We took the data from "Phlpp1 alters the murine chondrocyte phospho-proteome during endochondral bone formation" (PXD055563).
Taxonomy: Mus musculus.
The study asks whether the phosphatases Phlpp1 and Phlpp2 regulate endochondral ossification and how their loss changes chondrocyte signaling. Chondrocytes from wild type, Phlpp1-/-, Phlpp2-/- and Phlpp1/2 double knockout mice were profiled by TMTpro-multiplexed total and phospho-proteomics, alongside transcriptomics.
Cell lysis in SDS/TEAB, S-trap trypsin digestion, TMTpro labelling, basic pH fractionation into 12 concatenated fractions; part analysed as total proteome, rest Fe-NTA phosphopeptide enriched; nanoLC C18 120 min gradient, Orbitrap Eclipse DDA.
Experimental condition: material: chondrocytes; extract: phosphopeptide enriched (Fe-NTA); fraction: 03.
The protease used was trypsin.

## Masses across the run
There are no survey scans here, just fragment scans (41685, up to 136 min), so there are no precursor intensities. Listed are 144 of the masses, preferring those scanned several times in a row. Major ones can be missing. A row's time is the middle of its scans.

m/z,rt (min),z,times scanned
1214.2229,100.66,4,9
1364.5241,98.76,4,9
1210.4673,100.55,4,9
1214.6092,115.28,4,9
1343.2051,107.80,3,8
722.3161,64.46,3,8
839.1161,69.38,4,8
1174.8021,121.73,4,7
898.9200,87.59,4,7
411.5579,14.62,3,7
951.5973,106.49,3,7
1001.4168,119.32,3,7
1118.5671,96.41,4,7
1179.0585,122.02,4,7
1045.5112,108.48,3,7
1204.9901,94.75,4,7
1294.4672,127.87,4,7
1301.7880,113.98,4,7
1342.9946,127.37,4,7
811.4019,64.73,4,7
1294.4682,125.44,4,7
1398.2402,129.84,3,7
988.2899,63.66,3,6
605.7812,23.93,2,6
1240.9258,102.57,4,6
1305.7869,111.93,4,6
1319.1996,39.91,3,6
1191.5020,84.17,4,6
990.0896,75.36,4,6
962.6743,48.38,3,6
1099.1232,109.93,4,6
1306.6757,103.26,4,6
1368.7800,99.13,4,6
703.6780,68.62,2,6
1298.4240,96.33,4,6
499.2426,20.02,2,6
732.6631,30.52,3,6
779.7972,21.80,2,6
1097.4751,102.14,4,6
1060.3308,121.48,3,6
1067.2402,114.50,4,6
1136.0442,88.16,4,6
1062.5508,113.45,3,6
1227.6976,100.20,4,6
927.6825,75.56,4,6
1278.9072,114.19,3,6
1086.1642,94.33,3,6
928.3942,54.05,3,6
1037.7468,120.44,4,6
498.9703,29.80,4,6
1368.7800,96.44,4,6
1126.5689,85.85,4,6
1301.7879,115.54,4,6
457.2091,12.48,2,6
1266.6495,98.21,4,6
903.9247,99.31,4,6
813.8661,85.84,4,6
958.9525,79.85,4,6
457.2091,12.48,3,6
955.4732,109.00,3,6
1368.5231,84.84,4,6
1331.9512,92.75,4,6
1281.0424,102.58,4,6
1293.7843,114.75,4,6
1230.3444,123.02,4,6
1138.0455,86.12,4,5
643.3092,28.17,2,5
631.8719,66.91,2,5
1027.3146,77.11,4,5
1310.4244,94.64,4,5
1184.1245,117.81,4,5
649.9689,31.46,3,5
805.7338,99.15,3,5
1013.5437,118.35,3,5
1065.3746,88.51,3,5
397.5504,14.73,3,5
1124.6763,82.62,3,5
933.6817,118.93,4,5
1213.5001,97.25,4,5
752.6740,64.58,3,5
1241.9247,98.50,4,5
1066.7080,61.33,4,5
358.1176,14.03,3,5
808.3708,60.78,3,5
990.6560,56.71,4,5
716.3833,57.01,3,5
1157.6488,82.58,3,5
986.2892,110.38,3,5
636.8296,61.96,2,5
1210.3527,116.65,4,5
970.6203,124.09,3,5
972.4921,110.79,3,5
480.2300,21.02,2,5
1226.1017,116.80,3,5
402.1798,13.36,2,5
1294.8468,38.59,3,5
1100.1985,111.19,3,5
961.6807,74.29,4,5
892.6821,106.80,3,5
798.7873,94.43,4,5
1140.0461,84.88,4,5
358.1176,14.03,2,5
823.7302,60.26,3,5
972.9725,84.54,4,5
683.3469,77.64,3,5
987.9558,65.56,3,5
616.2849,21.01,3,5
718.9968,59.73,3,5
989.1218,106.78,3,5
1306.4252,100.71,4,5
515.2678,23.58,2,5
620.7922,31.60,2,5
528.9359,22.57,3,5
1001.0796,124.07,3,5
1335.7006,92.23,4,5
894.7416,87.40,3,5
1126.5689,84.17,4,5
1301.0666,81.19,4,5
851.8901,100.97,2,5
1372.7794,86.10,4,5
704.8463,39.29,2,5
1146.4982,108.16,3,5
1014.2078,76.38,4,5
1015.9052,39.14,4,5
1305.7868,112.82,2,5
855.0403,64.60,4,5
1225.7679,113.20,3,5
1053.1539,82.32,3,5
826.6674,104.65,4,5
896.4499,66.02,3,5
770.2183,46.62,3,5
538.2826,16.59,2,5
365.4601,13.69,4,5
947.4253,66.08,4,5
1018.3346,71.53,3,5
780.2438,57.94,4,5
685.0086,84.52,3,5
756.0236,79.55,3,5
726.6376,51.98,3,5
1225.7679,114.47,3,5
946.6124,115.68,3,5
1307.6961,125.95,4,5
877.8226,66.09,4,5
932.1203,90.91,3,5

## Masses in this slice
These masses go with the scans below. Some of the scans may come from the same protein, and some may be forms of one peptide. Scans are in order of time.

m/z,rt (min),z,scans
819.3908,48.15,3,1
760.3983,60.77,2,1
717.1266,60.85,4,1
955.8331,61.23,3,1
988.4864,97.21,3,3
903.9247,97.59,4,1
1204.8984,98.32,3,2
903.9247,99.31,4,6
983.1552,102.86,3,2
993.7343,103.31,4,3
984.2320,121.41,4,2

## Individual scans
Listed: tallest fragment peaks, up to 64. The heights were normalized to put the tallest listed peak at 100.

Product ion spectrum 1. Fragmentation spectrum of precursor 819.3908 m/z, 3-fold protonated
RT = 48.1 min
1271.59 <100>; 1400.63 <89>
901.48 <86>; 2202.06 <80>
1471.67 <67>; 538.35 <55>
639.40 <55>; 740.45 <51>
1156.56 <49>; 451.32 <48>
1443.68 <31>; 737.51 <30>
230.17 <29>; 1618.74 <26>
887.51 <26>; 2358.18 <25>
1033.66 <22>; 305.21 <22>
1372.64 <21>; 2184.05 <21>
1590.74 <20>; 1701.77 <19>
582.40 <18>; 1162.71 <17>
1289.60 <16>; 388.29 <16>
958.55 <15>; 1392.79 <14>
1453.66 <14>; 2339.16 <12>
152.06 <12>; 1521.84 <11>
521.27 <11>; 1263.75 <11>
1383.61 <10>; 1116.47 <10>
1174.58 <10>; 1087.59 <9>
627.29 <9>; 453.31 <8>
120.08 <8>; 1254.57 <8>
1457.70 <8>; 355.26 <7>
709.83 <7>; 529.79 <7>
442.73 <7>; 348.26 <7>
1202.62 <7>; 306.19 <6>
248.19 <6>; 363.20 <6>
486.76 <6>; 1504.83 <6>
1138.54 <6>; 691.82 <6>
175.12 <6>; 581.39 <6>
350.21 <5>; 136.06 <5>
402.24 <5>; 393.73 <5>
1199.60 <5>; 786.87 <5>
Putative IDs: {"[TMTpro]-RTHSDAS[Phospho]DDEAFTTSK[TMTpro]": "almost certain"}
Source protein: Rho GTPase-activating protein 5 (Arhgap5, P97393)
Interpreted peaks:
120.08: imm F
305.21: whole tag
350.21: b3++
393.73: b4++
442.73: b5-NH3++
451.32: y1+
486.76: b6++
521.27: b7-H3PO4++
538.35: y2+
639.40: y3+
740.45: y4+
786.87: y12-H3PO4++
887.51: y5+
901.48: b5+
958.55: y6+
1087.59: y7+
1156.56: b8-H3PO4+
1202.62: y8+
1271.59: b9-H3PO4+
1400.63: b10-H3PO4+
1457.70: y11-H3PO4+
1471.67: b11-H3PO4+
1618.74: b12-H3PO4+

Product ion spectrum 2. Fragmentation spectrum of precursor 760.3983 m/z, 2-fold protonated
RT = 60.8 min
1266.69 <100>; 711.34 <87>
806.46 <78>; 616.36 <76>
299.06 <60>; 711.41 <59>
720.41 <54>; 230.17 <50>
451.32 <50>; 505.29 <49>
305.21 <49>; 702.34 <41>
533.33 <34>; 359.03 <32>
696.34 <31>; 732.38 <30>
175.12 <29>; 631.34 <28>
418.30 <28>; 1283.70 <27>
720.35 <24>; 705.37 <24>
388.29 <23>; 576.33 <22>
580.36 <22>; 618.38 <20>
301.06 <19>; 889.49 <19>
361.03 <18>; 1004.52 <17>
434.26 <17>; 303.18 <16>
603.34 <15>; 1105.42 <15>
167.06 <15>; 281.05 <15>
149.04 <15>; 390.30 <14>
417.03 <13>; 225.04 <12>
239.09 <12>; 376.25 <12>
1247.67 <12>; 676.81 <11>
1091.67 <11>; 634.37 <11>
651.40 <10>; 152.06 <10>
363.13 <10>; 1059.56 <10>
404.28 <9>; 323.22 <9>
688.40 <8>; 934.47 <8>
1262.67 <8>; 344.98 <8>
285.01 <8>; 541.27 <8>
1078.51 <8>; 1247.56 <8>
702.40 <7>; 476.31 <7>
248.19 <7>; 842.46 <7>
Putative IDs: {"[TMTpro]-LDT[Phospho]PEEK[TMTpro]": "more likely than not"}
Source protein: TP53-binding protein 1 (Tp53bp1, P70399), if the peptide is right
Interpreted peaks:
305.21: whole tag
390.30: a1+
418.30: b1+
451.32: y1+
533.33: b2+
580.36: y2+
616.36: b3-H3PO4+
711.41: precursor-H3PO4++
806.46: y4+
842.46: b5-H3PO4+
889.49: y5-H3PO4+
1004.52: y6-H3PO4+

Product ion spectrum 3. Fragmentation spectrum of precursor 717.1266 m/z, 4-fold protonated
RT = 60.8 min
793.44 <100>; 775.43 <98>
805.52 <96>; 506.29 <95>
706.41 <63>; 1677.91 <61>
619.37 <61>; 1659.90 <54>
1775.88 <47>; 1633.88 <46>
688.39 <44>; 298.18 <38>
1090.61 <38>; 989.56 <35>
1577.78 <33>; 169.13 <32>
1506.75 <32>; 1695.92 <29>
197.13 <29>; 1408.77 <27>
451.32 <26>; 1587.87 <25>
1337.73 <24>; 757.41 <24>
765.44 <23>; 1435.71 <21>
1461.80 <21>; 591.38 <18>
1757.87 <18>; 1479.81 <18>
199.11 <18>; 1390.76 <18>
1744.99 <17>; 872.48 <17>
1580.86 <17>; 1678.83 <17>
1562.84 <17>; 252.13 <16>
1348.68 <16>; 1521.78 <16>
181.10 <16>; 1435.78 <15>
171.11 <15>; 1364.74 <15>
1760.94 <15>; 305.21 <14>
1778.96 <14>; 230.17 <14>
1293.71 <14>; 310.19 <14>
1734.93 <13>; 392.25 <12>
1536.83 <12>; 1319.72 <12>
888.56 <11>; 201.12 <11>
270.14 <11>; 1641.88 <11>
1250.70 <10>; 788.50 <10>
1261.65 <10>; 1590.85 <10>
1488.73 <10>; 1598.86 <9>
Putative IDs: {"[TMTpro]-SNISSPVTPTAASSSSTT[Phospho]PTRK[TMTpro]": "more likely than not", "[TMTpro]-SNISSPVTPTAASSS[Phospho]STTPTRK[TMTpro]": "less likely", "[TMTpro]-SNISSPVTPTAASSSS[Phospho]TTPTRK[TMTpro]": "less likely"}
These differ only in where the modification sits.
Source protein: TP53-binding protein 1 (Tp53bp1, P70399)
Interpreted peaks, assuming the first:
169.13: PV-CO internal
171.11: TP-CO internal
181.10: TP-H2O internal
197.13: PV internal
199.11: TP internal
201.12: IS internal
252.13: PTA-H2O internal
270.14: PTA internal
298.18: PVT internal
305.21: whole tag
392.25: b1+
451.32: y1+
506.29: b2+
591.38: a3+
619.37: b3+
688.39: b4-H2O+
706.41: b4+
765.44: a5+
775.43: b5-H2O+
788.50: y4-NH3+
793.44: b5+
805.52: y4+
872.48: b6-H2O+
888.56: y5-H3PO4+
989.56: b7+
1090.61: b8+
1250.70: y9-H3PO4+
1261.65: y8+
1337.73: y10-H3PO4+
1348.68: y9+
1408.77: y11-H3PO4+
1435.71: y10+
1479.81: y12-H3PO4+
1488.73: y11-H2O+
1506.75: y11+
1577.78: y12+
1580.86: y13-H3PO4+
1677.91: y14-H3PO4+
1678.83: y13+
1757.87: y14-H2O+
1775.88: y14+
1778.96: y15-H3PO4+

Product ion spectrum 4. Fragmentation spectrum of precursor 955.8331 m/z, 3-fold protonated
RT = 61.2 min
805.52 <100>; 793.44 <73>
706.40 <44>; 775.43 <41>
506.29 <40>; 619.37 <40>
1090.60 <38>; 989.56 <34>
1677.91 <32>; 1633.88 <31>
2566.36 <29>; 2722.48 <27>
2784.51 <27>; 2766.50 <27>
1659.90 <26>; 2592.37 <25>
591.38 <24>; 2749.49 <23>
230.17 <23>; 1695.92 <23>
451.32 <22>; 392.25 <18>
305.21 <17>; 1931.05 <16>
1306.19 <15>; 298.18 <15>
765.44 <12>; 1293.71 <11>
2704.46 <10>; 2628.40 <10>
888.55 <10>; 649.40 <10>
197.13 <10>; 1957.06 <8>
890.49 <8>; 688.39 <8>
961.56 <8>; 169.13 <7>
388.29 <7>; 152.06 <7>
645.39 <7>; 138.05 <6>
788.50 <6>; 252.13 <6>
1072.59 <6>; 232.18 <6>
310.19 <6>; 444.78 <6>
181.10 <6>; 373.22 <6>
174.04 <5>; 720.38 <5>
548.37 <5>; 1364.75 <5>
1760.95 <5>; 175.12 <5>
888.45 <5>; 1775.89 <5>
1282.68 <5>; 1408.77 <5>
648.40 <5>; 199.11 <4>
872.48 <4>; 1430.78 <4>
Putative IDs: {"[TMTpro]-SNISSPVTPTAASSSSTT[Phospho]PTRK[TMTpro]": "highly likely"}
Source protein: TP53-binding protein 1 (Tp53bp1, P70399)
Interpreted peaks:
169.13: PV-CO internal
181.10: TP-H2O internal
197.13: PV internal
199.11: TP internal
298.18: PVT internal
305.21: whole tag
392.25: b1+
444.78: y5-H3PO4++
451.32: y1+
506.29: b2+
591.38: a3+
619.37: b3+
688.39: b4-H2O+
706.40: b4+
765.44: a5+
775.43: b5-H2O+
788.50: y4-NH3+
793.44: b5+
805.52: y4+
872.48: b6-H2O+
888.45: y14++
888.55: y5-H3PO4+
890.49: b6+
961.56: a7+
989.56: b7+
1072.59: b8-H2O+
1090.60: b8+
1408.77: y11-H3PO4+
1430.78: b12+
1677.91: y14-H3PO4+
1775.89: y14+

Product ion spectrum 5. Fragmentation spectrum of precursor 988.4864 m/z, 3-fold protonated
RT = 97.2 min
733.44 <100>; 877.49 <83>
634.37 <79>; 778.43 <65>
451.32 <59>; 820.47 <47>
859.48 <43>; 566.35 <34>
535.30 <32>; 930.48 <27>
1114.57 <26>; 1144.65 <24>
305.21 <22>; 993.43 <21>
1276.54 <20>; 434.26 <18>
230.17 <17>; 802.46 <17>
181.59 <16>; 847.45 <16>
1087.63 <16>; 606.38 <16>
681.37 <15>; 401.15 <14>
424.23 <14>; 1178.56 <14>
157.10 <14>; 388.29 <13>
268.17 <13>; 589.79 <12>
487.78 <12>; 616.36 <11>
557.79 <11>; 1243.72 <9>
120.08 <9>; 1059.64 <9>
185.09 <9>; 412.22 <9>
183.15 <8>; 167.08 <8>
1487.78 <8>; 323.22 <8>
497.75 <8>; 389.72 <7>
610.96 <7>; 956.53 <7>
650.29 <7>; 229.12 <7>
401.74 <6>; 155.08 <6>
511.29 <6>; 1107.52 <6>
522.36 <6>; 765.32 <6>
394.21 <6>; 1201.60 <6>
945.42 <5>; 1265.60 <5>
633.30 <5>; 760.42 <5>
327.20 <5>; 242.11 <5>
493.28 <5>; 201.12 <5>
Putative IDs: {"[TMTpro]-ETVVSGPLGVEDISPSM[Oxidation]S[Phospho]PDDK[TMTpro]": "almost certain"}
Source protein: TP53-binding protein 1 (Tp53bp1, P70399)
Interpreted peaks:
155.08: GP internal
157.10: GV internal
167.08: SP-H2O internal
185.09: SP internal
201.12: TV internal
229.12: VE internal
242.11: SGP internal
268.17: GPL internal
305.21: whole tag
389.72: y4++
424.23: y5-H3PO4++
434.26: b1+
451.32: y1+
497.75: y6-H3PO4++
535.30: b2+
566.35: y2+
589.79: y8-H3PO4++
606.38: a3+
616.36: b3-H2O+
633.30: y9-H3PO4++
634.37: b3+
681.37: y3+
733.44: b4+
760.42: y4-H2O+
778.43: y4+
802.46: b5-H2O+
820.47: b5+
847.45: y5-H3PO4+
859.48: b6-H2O+
877.49: b6+
945.42: y5+
1059.64: a8+
1087.63: b8+
1144.65: b9+
1178.56: y8-H3PO4+
1243.72: b10+
1265.60: y21++
1276.54: y8+
1487.78: b12+

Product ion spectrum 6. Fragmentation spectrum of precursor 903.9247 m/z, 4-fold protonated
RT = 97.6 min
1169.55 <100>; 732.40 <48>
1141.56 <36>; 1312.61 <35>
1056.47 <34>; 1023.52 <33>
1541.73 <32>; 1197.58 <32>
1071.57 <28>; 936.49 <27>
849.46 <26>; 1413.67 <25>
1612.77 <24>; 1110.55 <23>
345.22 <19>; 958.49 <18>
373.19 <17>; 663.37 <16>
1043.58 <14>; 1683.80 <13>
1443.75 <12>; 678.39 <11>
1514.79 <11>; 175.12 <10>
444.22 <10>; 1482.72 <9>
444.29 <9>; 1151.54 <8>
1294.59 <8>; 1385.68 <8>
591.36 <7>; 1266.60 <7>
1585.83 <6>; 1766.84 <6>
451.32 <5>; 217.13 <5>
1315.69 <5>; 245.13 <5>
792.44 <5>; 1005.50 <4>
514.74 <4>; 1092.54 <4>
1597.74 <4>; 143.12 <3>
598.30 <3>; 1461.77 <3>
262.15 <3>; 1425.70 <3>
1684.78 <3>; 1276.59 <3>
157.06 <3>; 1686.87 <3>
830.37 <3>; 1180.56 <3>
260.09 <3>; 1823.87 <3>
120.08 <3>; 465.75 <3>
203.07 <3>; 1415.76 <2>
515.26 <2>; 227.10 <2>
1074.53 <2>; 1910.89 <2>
Putative IDs: {"[TMTpro]-RSDS[Phospho]PEIPFQAATGSSDGLDSSSSGNSFVGLR": "almost certain"}
Source protein: TP53-binding protein 1 (Tp53bp1, P70399)
Interpreted peaks:
120.08: imm F
175.12: y1+
203.07: SD internal
217.13: PF-CO internal
227.10: PE internal
245.13: PF internal
260.09: SDG internal
345.22: y3+
373.19: PFQ internal
444.22: PFQA internal
444.29: y4+
515.26: PFQAA internal
591.36: y5+
663.37: b3+
678.39: y6+
732.40: b4-H3PO4+
792.44: y7+
830.37: b4+
849.46: y8+
936.49: y9+
958.49: b6-H3PO4+
1005.50: y10-H2O+
1023.52: y10+
1056.47: b6+
1071.57: b7-H3PO4+
1092.54: y11-H2O+
1110.55: y11+
1141.56: a7+
1151.54: b7-H2O+
1169.55: b7+
1180.56: y12-NH3+
1197.58: y12+
1266.60: b8+
1294.59: y13-H2O+
1312.61: y13+
1315.69: b9-H3PO4+
1385.68: a9+
1413.67: b9+
1425.70: y14+
1443.75: b10-H3PO4+
1482.72: y15+
1514.79: b11-H3PO4+
1541.73: b10+
1585.83: b12-H3PO4+
1597.74: y16+
1612.77: b11+
1683.80: b12+
1684.78: y17+
1686.87: b13-H3PO4+
1766.84: b13-H2O+
1823.87: b14-H2O+
1910.89: b15-H2O+

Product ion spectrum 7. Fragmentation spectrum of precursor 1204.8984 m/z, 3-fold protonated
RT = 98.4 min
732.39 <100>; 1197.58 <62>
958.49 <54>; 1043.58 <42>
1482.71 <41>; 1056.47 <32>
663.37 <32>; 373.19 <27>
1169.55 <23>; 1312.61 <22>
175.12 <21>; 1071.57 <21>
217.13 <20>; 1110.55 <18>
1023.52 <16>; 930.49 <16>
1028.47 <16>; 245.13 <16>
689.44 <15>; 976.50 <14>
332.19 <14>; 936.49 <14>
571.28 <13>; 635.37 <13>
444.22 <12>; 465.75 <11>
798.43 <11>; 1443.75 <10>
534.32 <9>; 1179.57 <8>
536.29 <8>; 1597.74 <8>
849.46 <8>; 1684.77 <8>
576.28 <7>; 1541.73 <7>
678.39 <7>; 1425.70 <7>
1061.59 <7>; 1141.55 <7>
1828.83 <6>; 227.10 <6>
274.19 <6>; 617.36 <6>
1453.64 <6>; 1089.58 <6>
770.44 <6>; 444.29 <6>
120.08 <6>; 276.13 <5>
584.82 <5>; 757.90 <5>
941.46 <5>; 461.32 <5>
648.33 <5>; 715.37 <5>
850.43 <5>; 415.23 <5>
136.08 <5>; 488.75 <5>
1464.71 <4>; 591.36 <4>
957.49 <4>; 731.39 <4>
The same neutral mass as scan 6, at another charge. The peaks in common include that scan's y10+, y11+, y12+, y13+, y14+, y15+, y16+ and y17+.
Putative IDs: {"[TMTpro]-RSDS[Phospho]PEIPFQAATGSSDGLDSSSSGNSFVGLR": "almost certain"}
Source protein: TP53-binding protein 1 (Tp53bp1, P70399)
Interpreted peaks:
120.08: imm F
175.12: y1+
217.13: PF-CO internal
227.10: PE internal
245.13: PF internal
276.13: FQ internal
332.19: b3++
373.19: PFQ internal
415.23: b5-H3PO4++
444.22: PFQA internal
444.29: y4+
461.32: b1+
536.29: b7-H3PO4++
576.28: b7-H2O++
584.82: b8-H3PO4++
591.36: y5+
663.37: b3+
678.39: y6+
732.39: b4-H3PO4+
757.90: b11-H3PO4++
849.46: y8+
936.49: y9+
958.49: b6-H3PO4+
1023.52: y10+
1028.47: a6+
1056.47: b6+
1071.57: b7-H3PO4+
1110.55: y11+
1141.55: a7+
1169.55: b7+
1179.57: y12-H2O+
1197.58: y12+
1312.61: y13+
1425.70: y14+
1443.75: b10-H3PO4+
1464.71: y15-H2O+
1482.71: y15+
1541.73: b10+
1597.74: y16+
1684.77: y17+
1828.83: y19+

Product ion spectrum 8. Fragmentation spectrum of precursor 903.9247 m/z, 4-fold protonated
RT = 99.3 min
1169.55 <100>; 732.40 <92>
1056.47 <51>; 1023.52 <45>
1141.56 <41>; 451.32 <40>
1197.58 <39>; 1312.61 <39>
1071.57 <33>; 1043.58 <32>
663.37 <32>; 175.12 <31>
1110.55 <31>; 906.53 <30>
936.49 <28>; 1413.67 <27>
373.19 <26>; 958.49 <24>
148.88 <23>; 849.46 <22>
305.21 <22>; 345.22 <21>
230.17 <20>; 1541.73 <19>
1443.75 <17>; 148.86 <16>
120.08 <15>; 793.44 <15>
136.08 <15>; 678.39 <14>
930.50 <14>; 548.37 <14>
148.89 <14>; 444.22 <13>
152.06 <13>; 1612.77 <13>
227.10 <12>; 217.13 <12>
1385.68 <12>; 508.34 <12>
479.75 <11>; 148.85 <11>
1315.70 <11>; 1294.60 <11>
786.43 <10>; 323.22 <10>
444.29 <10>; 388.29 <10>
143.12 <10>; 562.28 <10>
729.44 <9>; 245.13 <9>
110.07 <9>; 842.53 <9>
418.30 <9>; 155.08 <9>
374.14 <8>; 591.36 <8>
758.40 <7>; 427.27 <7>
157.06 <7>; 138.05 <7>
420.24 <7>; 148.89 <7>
Same precursor as scan 6, but 2 min later. Recurring here: that scan's y5+, y6+, y8+, y9+, y10+, y11+, y12+ and y13+.
Putative IDs: {"[TMTpro]-RSDS[Phospho]PEIPFQAATGSSDGLDSSSSGNSFVGLR": "almost certain"}
Source protein: TP53-binding protein 1 (Tp53bp1, P70399)
Interpreted peaks:
120.08: imm F
175.12: y1+
217.13: PF-CO internal
227.10: PE internal
245.13: PF internal
305.21: whole tag
345.22: y3+
373.19: PFQ internal
427.27: y4-NH3+
444.22: PFQA internal
444.29: y4+
479.75: b6-H3PO4++
591.36: y5+
663.37: b3+
678.39: y6+
732.40: b4-H3PO4+
849.46: y8+
936.49: y9+
958.49: b6-H3PO4+
1023.52: y10+
1056.47: b6+
1071.57: b7-H3PO4+
1110.55: y11+
1141.56: a7+
1169.55: b7+
1197.58: y12+
1294.60: y13-H2O+
1312.61: y13+
1315.70: b9-H3PO4+
1385.68: a9+
1413.67: b9+
1443.75: b10-H3PO4+
1541.73: b10+
1612.77: b11+

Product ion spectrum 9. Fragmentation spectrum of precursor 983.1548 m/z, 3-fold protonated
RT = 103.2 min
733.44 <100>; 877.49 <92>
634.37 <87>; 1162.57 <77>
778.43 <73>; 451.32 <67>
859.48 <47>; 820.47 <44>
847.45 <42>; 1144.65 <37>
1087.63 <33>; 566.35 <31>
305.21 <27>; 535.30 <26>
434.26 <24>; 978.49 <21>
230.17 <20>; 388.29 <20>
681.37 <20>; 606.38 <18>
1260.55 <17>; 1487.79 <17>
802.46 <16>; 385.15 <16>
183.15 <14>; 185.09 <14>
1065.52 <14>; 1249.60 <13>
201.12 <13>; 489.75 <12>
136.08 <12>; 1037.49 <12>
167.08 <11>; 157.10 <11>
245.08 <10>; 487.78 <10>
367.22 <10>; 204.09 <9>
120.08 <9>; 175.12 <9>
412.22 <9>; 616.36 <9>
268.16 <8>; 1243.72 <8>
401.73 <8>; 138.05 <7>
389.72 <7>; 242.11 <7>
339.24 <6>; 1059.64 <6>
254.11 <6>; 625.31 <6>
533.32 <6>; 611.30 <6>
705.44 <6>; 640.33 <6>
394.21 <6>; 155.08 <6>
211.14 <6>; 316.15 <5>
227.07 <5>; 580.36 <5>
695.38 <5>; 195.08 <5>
Relative to scan 5, the neutral mass is about 15.99 Da lighter. Recurring here: that scan's b9+, b10+, b12+, y1+, y2+, y3+, y4+ and y4++. Moved by the same mass: that scan's y8+ to 1260.55.
Putative IDs: {"[TMTpro]-ETVVSGPLGVEDISPSMS[Phospho]PDDK[TMTpro]": "almost certain"}
Source protein: TP53-binding protein 1 (Tp53bp1, P70399)
Interpreted peaks:
155.08: GP internal
157.10: GV internal
167.08: SP-H2O internal
183.15: PL-CO internal
185.09: SP internal
201.12: TV internal
211.14: PL internal
227.07: ED-H2O internal
242.11: SGP internal
245.08: ED internal
268.16: GPL internal
305.21: whole tag
316.15: DIS internal
389.72: y4++
434.26: b1+
451.32: y1+
489.75: y6-H3PO4++
535.30: b2+
566.35: y2+
606.38: a3+
611.30: PLGVED internal
616.36: b3-H2O+
625.31: y9-H3PO4++
634.37: b3+
681.37: y3+
705.44: a4+
733.44: b4+
778.43: y4+
802.46: b5-H2O+
820.47: b5+
847.45: y5-H3PO4+
859.48: b6-H2O+
877.49: b6+
978.49: y6-H3PO4+
1059.64: a8+
1065.52: y7-H3PO4+
1087.63: b8+
1144.65: b9+
1162.57: y8-H3PO4+
1243.72: b10+
1249.60: y9-H3PO4+
1260.55: y8+
1487.79: b12+

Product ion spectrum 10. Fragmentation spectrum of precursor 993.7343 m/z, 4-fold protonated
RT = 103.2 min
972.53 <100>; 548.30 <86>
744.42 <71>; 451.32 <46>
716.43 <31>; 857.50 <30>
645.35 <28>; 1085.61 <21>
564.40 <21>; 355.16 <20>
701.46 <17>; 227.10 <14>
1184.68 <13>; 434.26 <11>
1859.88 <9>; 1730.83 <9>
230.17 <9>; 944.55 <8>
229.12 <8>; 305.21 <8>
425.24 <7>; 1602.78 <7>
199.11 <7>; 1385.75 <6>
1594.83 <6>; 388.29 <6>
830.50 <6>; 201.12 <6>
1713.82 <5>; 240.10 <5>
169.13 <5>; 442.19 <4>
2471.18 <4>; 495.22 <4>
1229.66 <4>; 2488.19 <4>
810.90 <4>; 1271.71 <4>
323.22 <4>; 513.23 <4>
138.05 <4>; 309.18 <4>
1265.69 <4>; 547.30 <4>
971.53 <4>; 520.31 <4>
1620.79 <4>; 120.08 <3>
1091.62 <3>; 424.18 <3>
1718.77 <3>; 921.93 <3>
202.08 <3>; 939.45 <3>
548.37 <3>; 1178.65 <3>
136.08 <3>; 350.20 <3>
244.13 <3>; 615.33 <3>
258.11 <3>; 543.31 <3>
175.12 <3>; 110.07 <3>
Putative IDs: {"[TMTpro]-ENPVLDIVSNPEQSAVEQGDS[Phospho]NSSFNEHLK[TMTpro]": "highly likely"}
Source protein: TP53-binding protein 1 (Tp53bp1, P70399)
Interpreted peaks:
110.07: imm H
120.08: imm F
199.11: PE-CO internal
201.12: LD-CO internal
202.08: SN internal
227.10: PE internal
229.12: LD internal
240.10: EQ-H2O internal
258.11: EQ internal
305.21: whole tag
355.16: PEQ internal
425.24: PVLD internal
434.26: b1+
442.19: PEQS internal
451.32: y1+
513.23: PEQSA internal
520.31: a2+
548.30: b2+
564.40: y2+
645.35: b3+
701.46: y3+
716.43: a4+
744.42: b4+
810.90: y12-H3PO4++
830.50: y4+
857.50: b5+
939.45: y14-H3PO4++
944.55: y5+
972.53: b6+
1085.61: b7+
1091.62: y6+
1178.65: y7+
1184.68: b8+
1265.69: y8+
1271.71: b9+
1385.75: b10+
1594.83: b12-NH3+
1620.79: y12-H3PO4+
1718.77: y12+

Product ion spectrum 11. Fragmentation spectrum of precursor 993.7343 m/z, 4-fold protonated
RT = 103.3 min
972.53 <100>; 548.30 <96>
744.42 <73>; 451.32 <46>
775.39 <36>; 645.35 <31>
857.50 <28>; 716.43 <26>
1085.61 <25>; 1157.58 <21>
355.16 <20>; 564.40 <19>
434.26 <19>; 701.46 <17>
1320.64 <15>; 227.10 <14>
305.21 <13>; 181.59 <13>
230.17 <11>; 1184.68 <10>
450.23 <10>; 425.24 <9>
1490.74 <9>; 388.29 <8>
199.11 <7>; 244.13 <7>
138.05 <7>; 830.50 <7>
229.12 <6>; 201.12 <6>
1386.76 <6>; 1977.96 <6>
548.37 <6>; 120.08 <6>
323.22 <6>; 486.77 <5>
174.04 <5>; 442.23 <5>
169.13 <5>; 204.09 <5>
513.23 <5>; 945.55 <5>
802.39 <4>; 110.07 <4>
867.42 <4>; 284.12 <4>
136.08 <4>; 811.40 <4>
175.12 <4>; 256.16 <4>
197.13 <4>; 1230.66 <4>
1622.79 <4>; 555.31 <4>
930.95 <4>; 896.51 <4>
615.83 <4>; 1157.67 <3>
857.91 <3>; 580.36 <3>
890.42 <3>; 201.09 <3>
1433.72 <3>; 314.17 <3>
Putative IDs: {"[TMTpro]-ENPVLDIVS[Phospho]NPEQSAVEQGDSNSSFNEHLK[TMTpro]": "less likely", "[TMTpro]-ENPVLDIVSNPEQS[Phospho]AVEQGDSNSSFNEHLK[TMTpro]": "less likely", "[TMTpro]-ENPVLDIVSNPEQSAVEQGDS[Phospho]NSSFNEHLK[TMTpro]": "less likely", "[TMTpro]-ENPVLDIVSNPEQSAVEQGDSNS[Phospho]SFNEHLK[TMTpro]": "less likely"}
These differ only in where the modification sits.
Source protein: TP53-binding protein 1 (Tp53bp1, P70399), if the peptide is right
Interpreted peaks, assuming the first:
110.07: imm H
120.08: imm F
169.13: PV-CO internal
197.13: PV internal
199.11: PE-CO internal
201.12: LD-CO internal
227.10: PE internal
229.12: LD internal
305.21: whole tag
355.16: PEQ internal
425.24: PVLD internal
434.26: b1+
451.32: y1+
513.23: PEQSA internal
548.30: b2+
564.40: y2+
645.35: b3+
701.46: y3+
716.43: a4+
744.42: b4+
811.40: y12-NH3++
830.50: y4+
857.50: b5+
972.53: b6+
1085.61: b7+
1184.68: b8+
1977.96: b15+

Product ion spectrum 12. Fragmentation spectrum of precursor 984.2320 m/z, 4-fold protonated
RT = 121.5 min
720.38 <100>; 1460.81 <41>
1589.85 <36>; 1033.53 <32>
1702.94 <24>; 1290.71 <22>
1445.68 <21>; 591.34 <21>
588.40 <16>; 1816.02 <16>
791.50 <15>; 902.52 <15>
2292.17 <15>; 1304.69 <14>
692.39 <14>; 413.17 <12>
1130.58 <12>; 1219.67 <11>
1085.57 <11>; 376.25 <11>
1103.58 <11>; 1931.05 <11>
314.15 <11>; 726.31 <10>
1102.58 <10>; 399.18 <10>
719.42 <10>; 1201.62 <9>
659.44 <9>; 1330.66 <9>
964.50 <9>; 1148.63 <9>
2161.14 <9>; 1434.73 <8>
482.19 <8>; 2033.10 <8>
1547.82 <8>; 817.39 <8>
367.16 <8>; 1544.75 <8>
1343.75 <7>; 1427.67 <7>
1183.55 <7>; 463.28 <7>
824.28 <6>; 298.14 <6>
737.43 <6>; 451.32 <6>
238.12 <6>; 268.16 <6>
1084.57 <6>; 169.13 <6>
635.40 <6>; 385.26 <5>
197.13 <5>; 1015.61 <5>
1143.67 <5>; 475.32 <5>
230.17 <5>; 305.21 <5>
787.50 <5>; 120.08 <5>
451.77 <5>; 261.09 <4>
Putative IDs: {"[TMTpro]-ASQEPFS[Phospho]PAEDVMETDLLEGLAANQDRPSK[TMTpro]": "almost certain"}
Source protein: TP53-binding protein 1 (Tp53bp1, P70399)
Interpreted peaks:
120.08: imm F
261.09: ME internal
298.14: PAE internal
305.21: whole tag
376.25: b1+
413.17: PAED internal
451.32: y1+
463.28: b2+
591.34: b3+
635.40: y3+
692.39: a4+
720.38: b4+
791.50: y4+
964.50: b6+
1033.53: b7-H3PO4+
1130.58: b8-H3PO4+
1148.63: y7+
1201.62: b9-H3PO4+
1219.67: y8+
1290.71: y9+
1330.66: b10-H3PO4+
1445.68: b11-H3PO4+
1460.81: y11+
1544.75: b12-H3PO4+
1589.85: y12+
1702.94: y13+
1816.02: y14+
1931.05: y15+
2161.14: y17+
2292.17: y18+

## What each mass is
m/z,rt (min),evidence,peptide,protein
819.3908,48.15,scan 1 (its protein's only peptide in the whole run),[TMTpro]-RTHSDAS[Phospho]DDEAFTTSK[TMTpro],Arhgap5 (rests on one peptide)
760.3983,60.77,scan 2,[TMTpro]-LDT[Phospho]PEEK[TMTpro] (uncertain),"Tp53bp1, if the peptide is right"
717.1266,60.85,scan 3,[TMTpro]-SNISSPVTPTAASSSSTT[Phospho]PTRK[TMTpro] (site uncertain),Tp53bp1
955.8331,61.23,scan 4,[TMTpro]-SNISSPVTPTAASSSSTT[Phospho]PTRK[TMTpro],Tp53bp1
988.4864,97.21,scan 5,[TMTpro]-ETVVSGPLGVEDISPSM[Oxidation]S[Phospho]PDDK[TMTpro],Tp53bp1
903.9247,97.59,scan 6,[TMTpro]-RSDS[Phospho]PEIPFQAATGSSDGLDSSSSGNSFVGLR,Tp53bp1
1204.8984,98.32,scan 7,[TMTpro]-RSDS[Phospho]PEIPFQAATGSSDGLDSSSSGNSFVGLR,Tp53bp1
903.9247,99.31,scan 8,[TMTpro]-RSDS[Phospho]PEIPFQAATGSSDGLDSSSSGNSFVGLR,Tp53bp1
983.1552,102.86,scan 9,[TMTpro]-ETVVSGPLGVEDISPSMS[Phospho]PDDK[TMTpro],Tp53bp1
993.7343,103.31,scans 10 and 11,[TMTpro]-ENPVLDIVSNPEQSAVEQGDS[Phospho]NSSFNEHLK[TMTpro],Tp53bp1
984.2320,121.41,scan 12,[TMTpro]-ASQEPFS[Phospho]PAEDVMETDLLEGLAANQDRPSK[TMTpro],Tp53bp1

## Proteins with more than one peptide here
- Scans 3, 4, 5, 6, 7, 8, 9, 10 and 12: 5 peptides of TP53-binding protein 1 (Tp53bp1, P70399). These scans cover residues 60-89, 1109-1138, 1410-1431, 1456-1487 and 1628-1649 of its 1969 residues. Scans 2 and 11 may belong here too.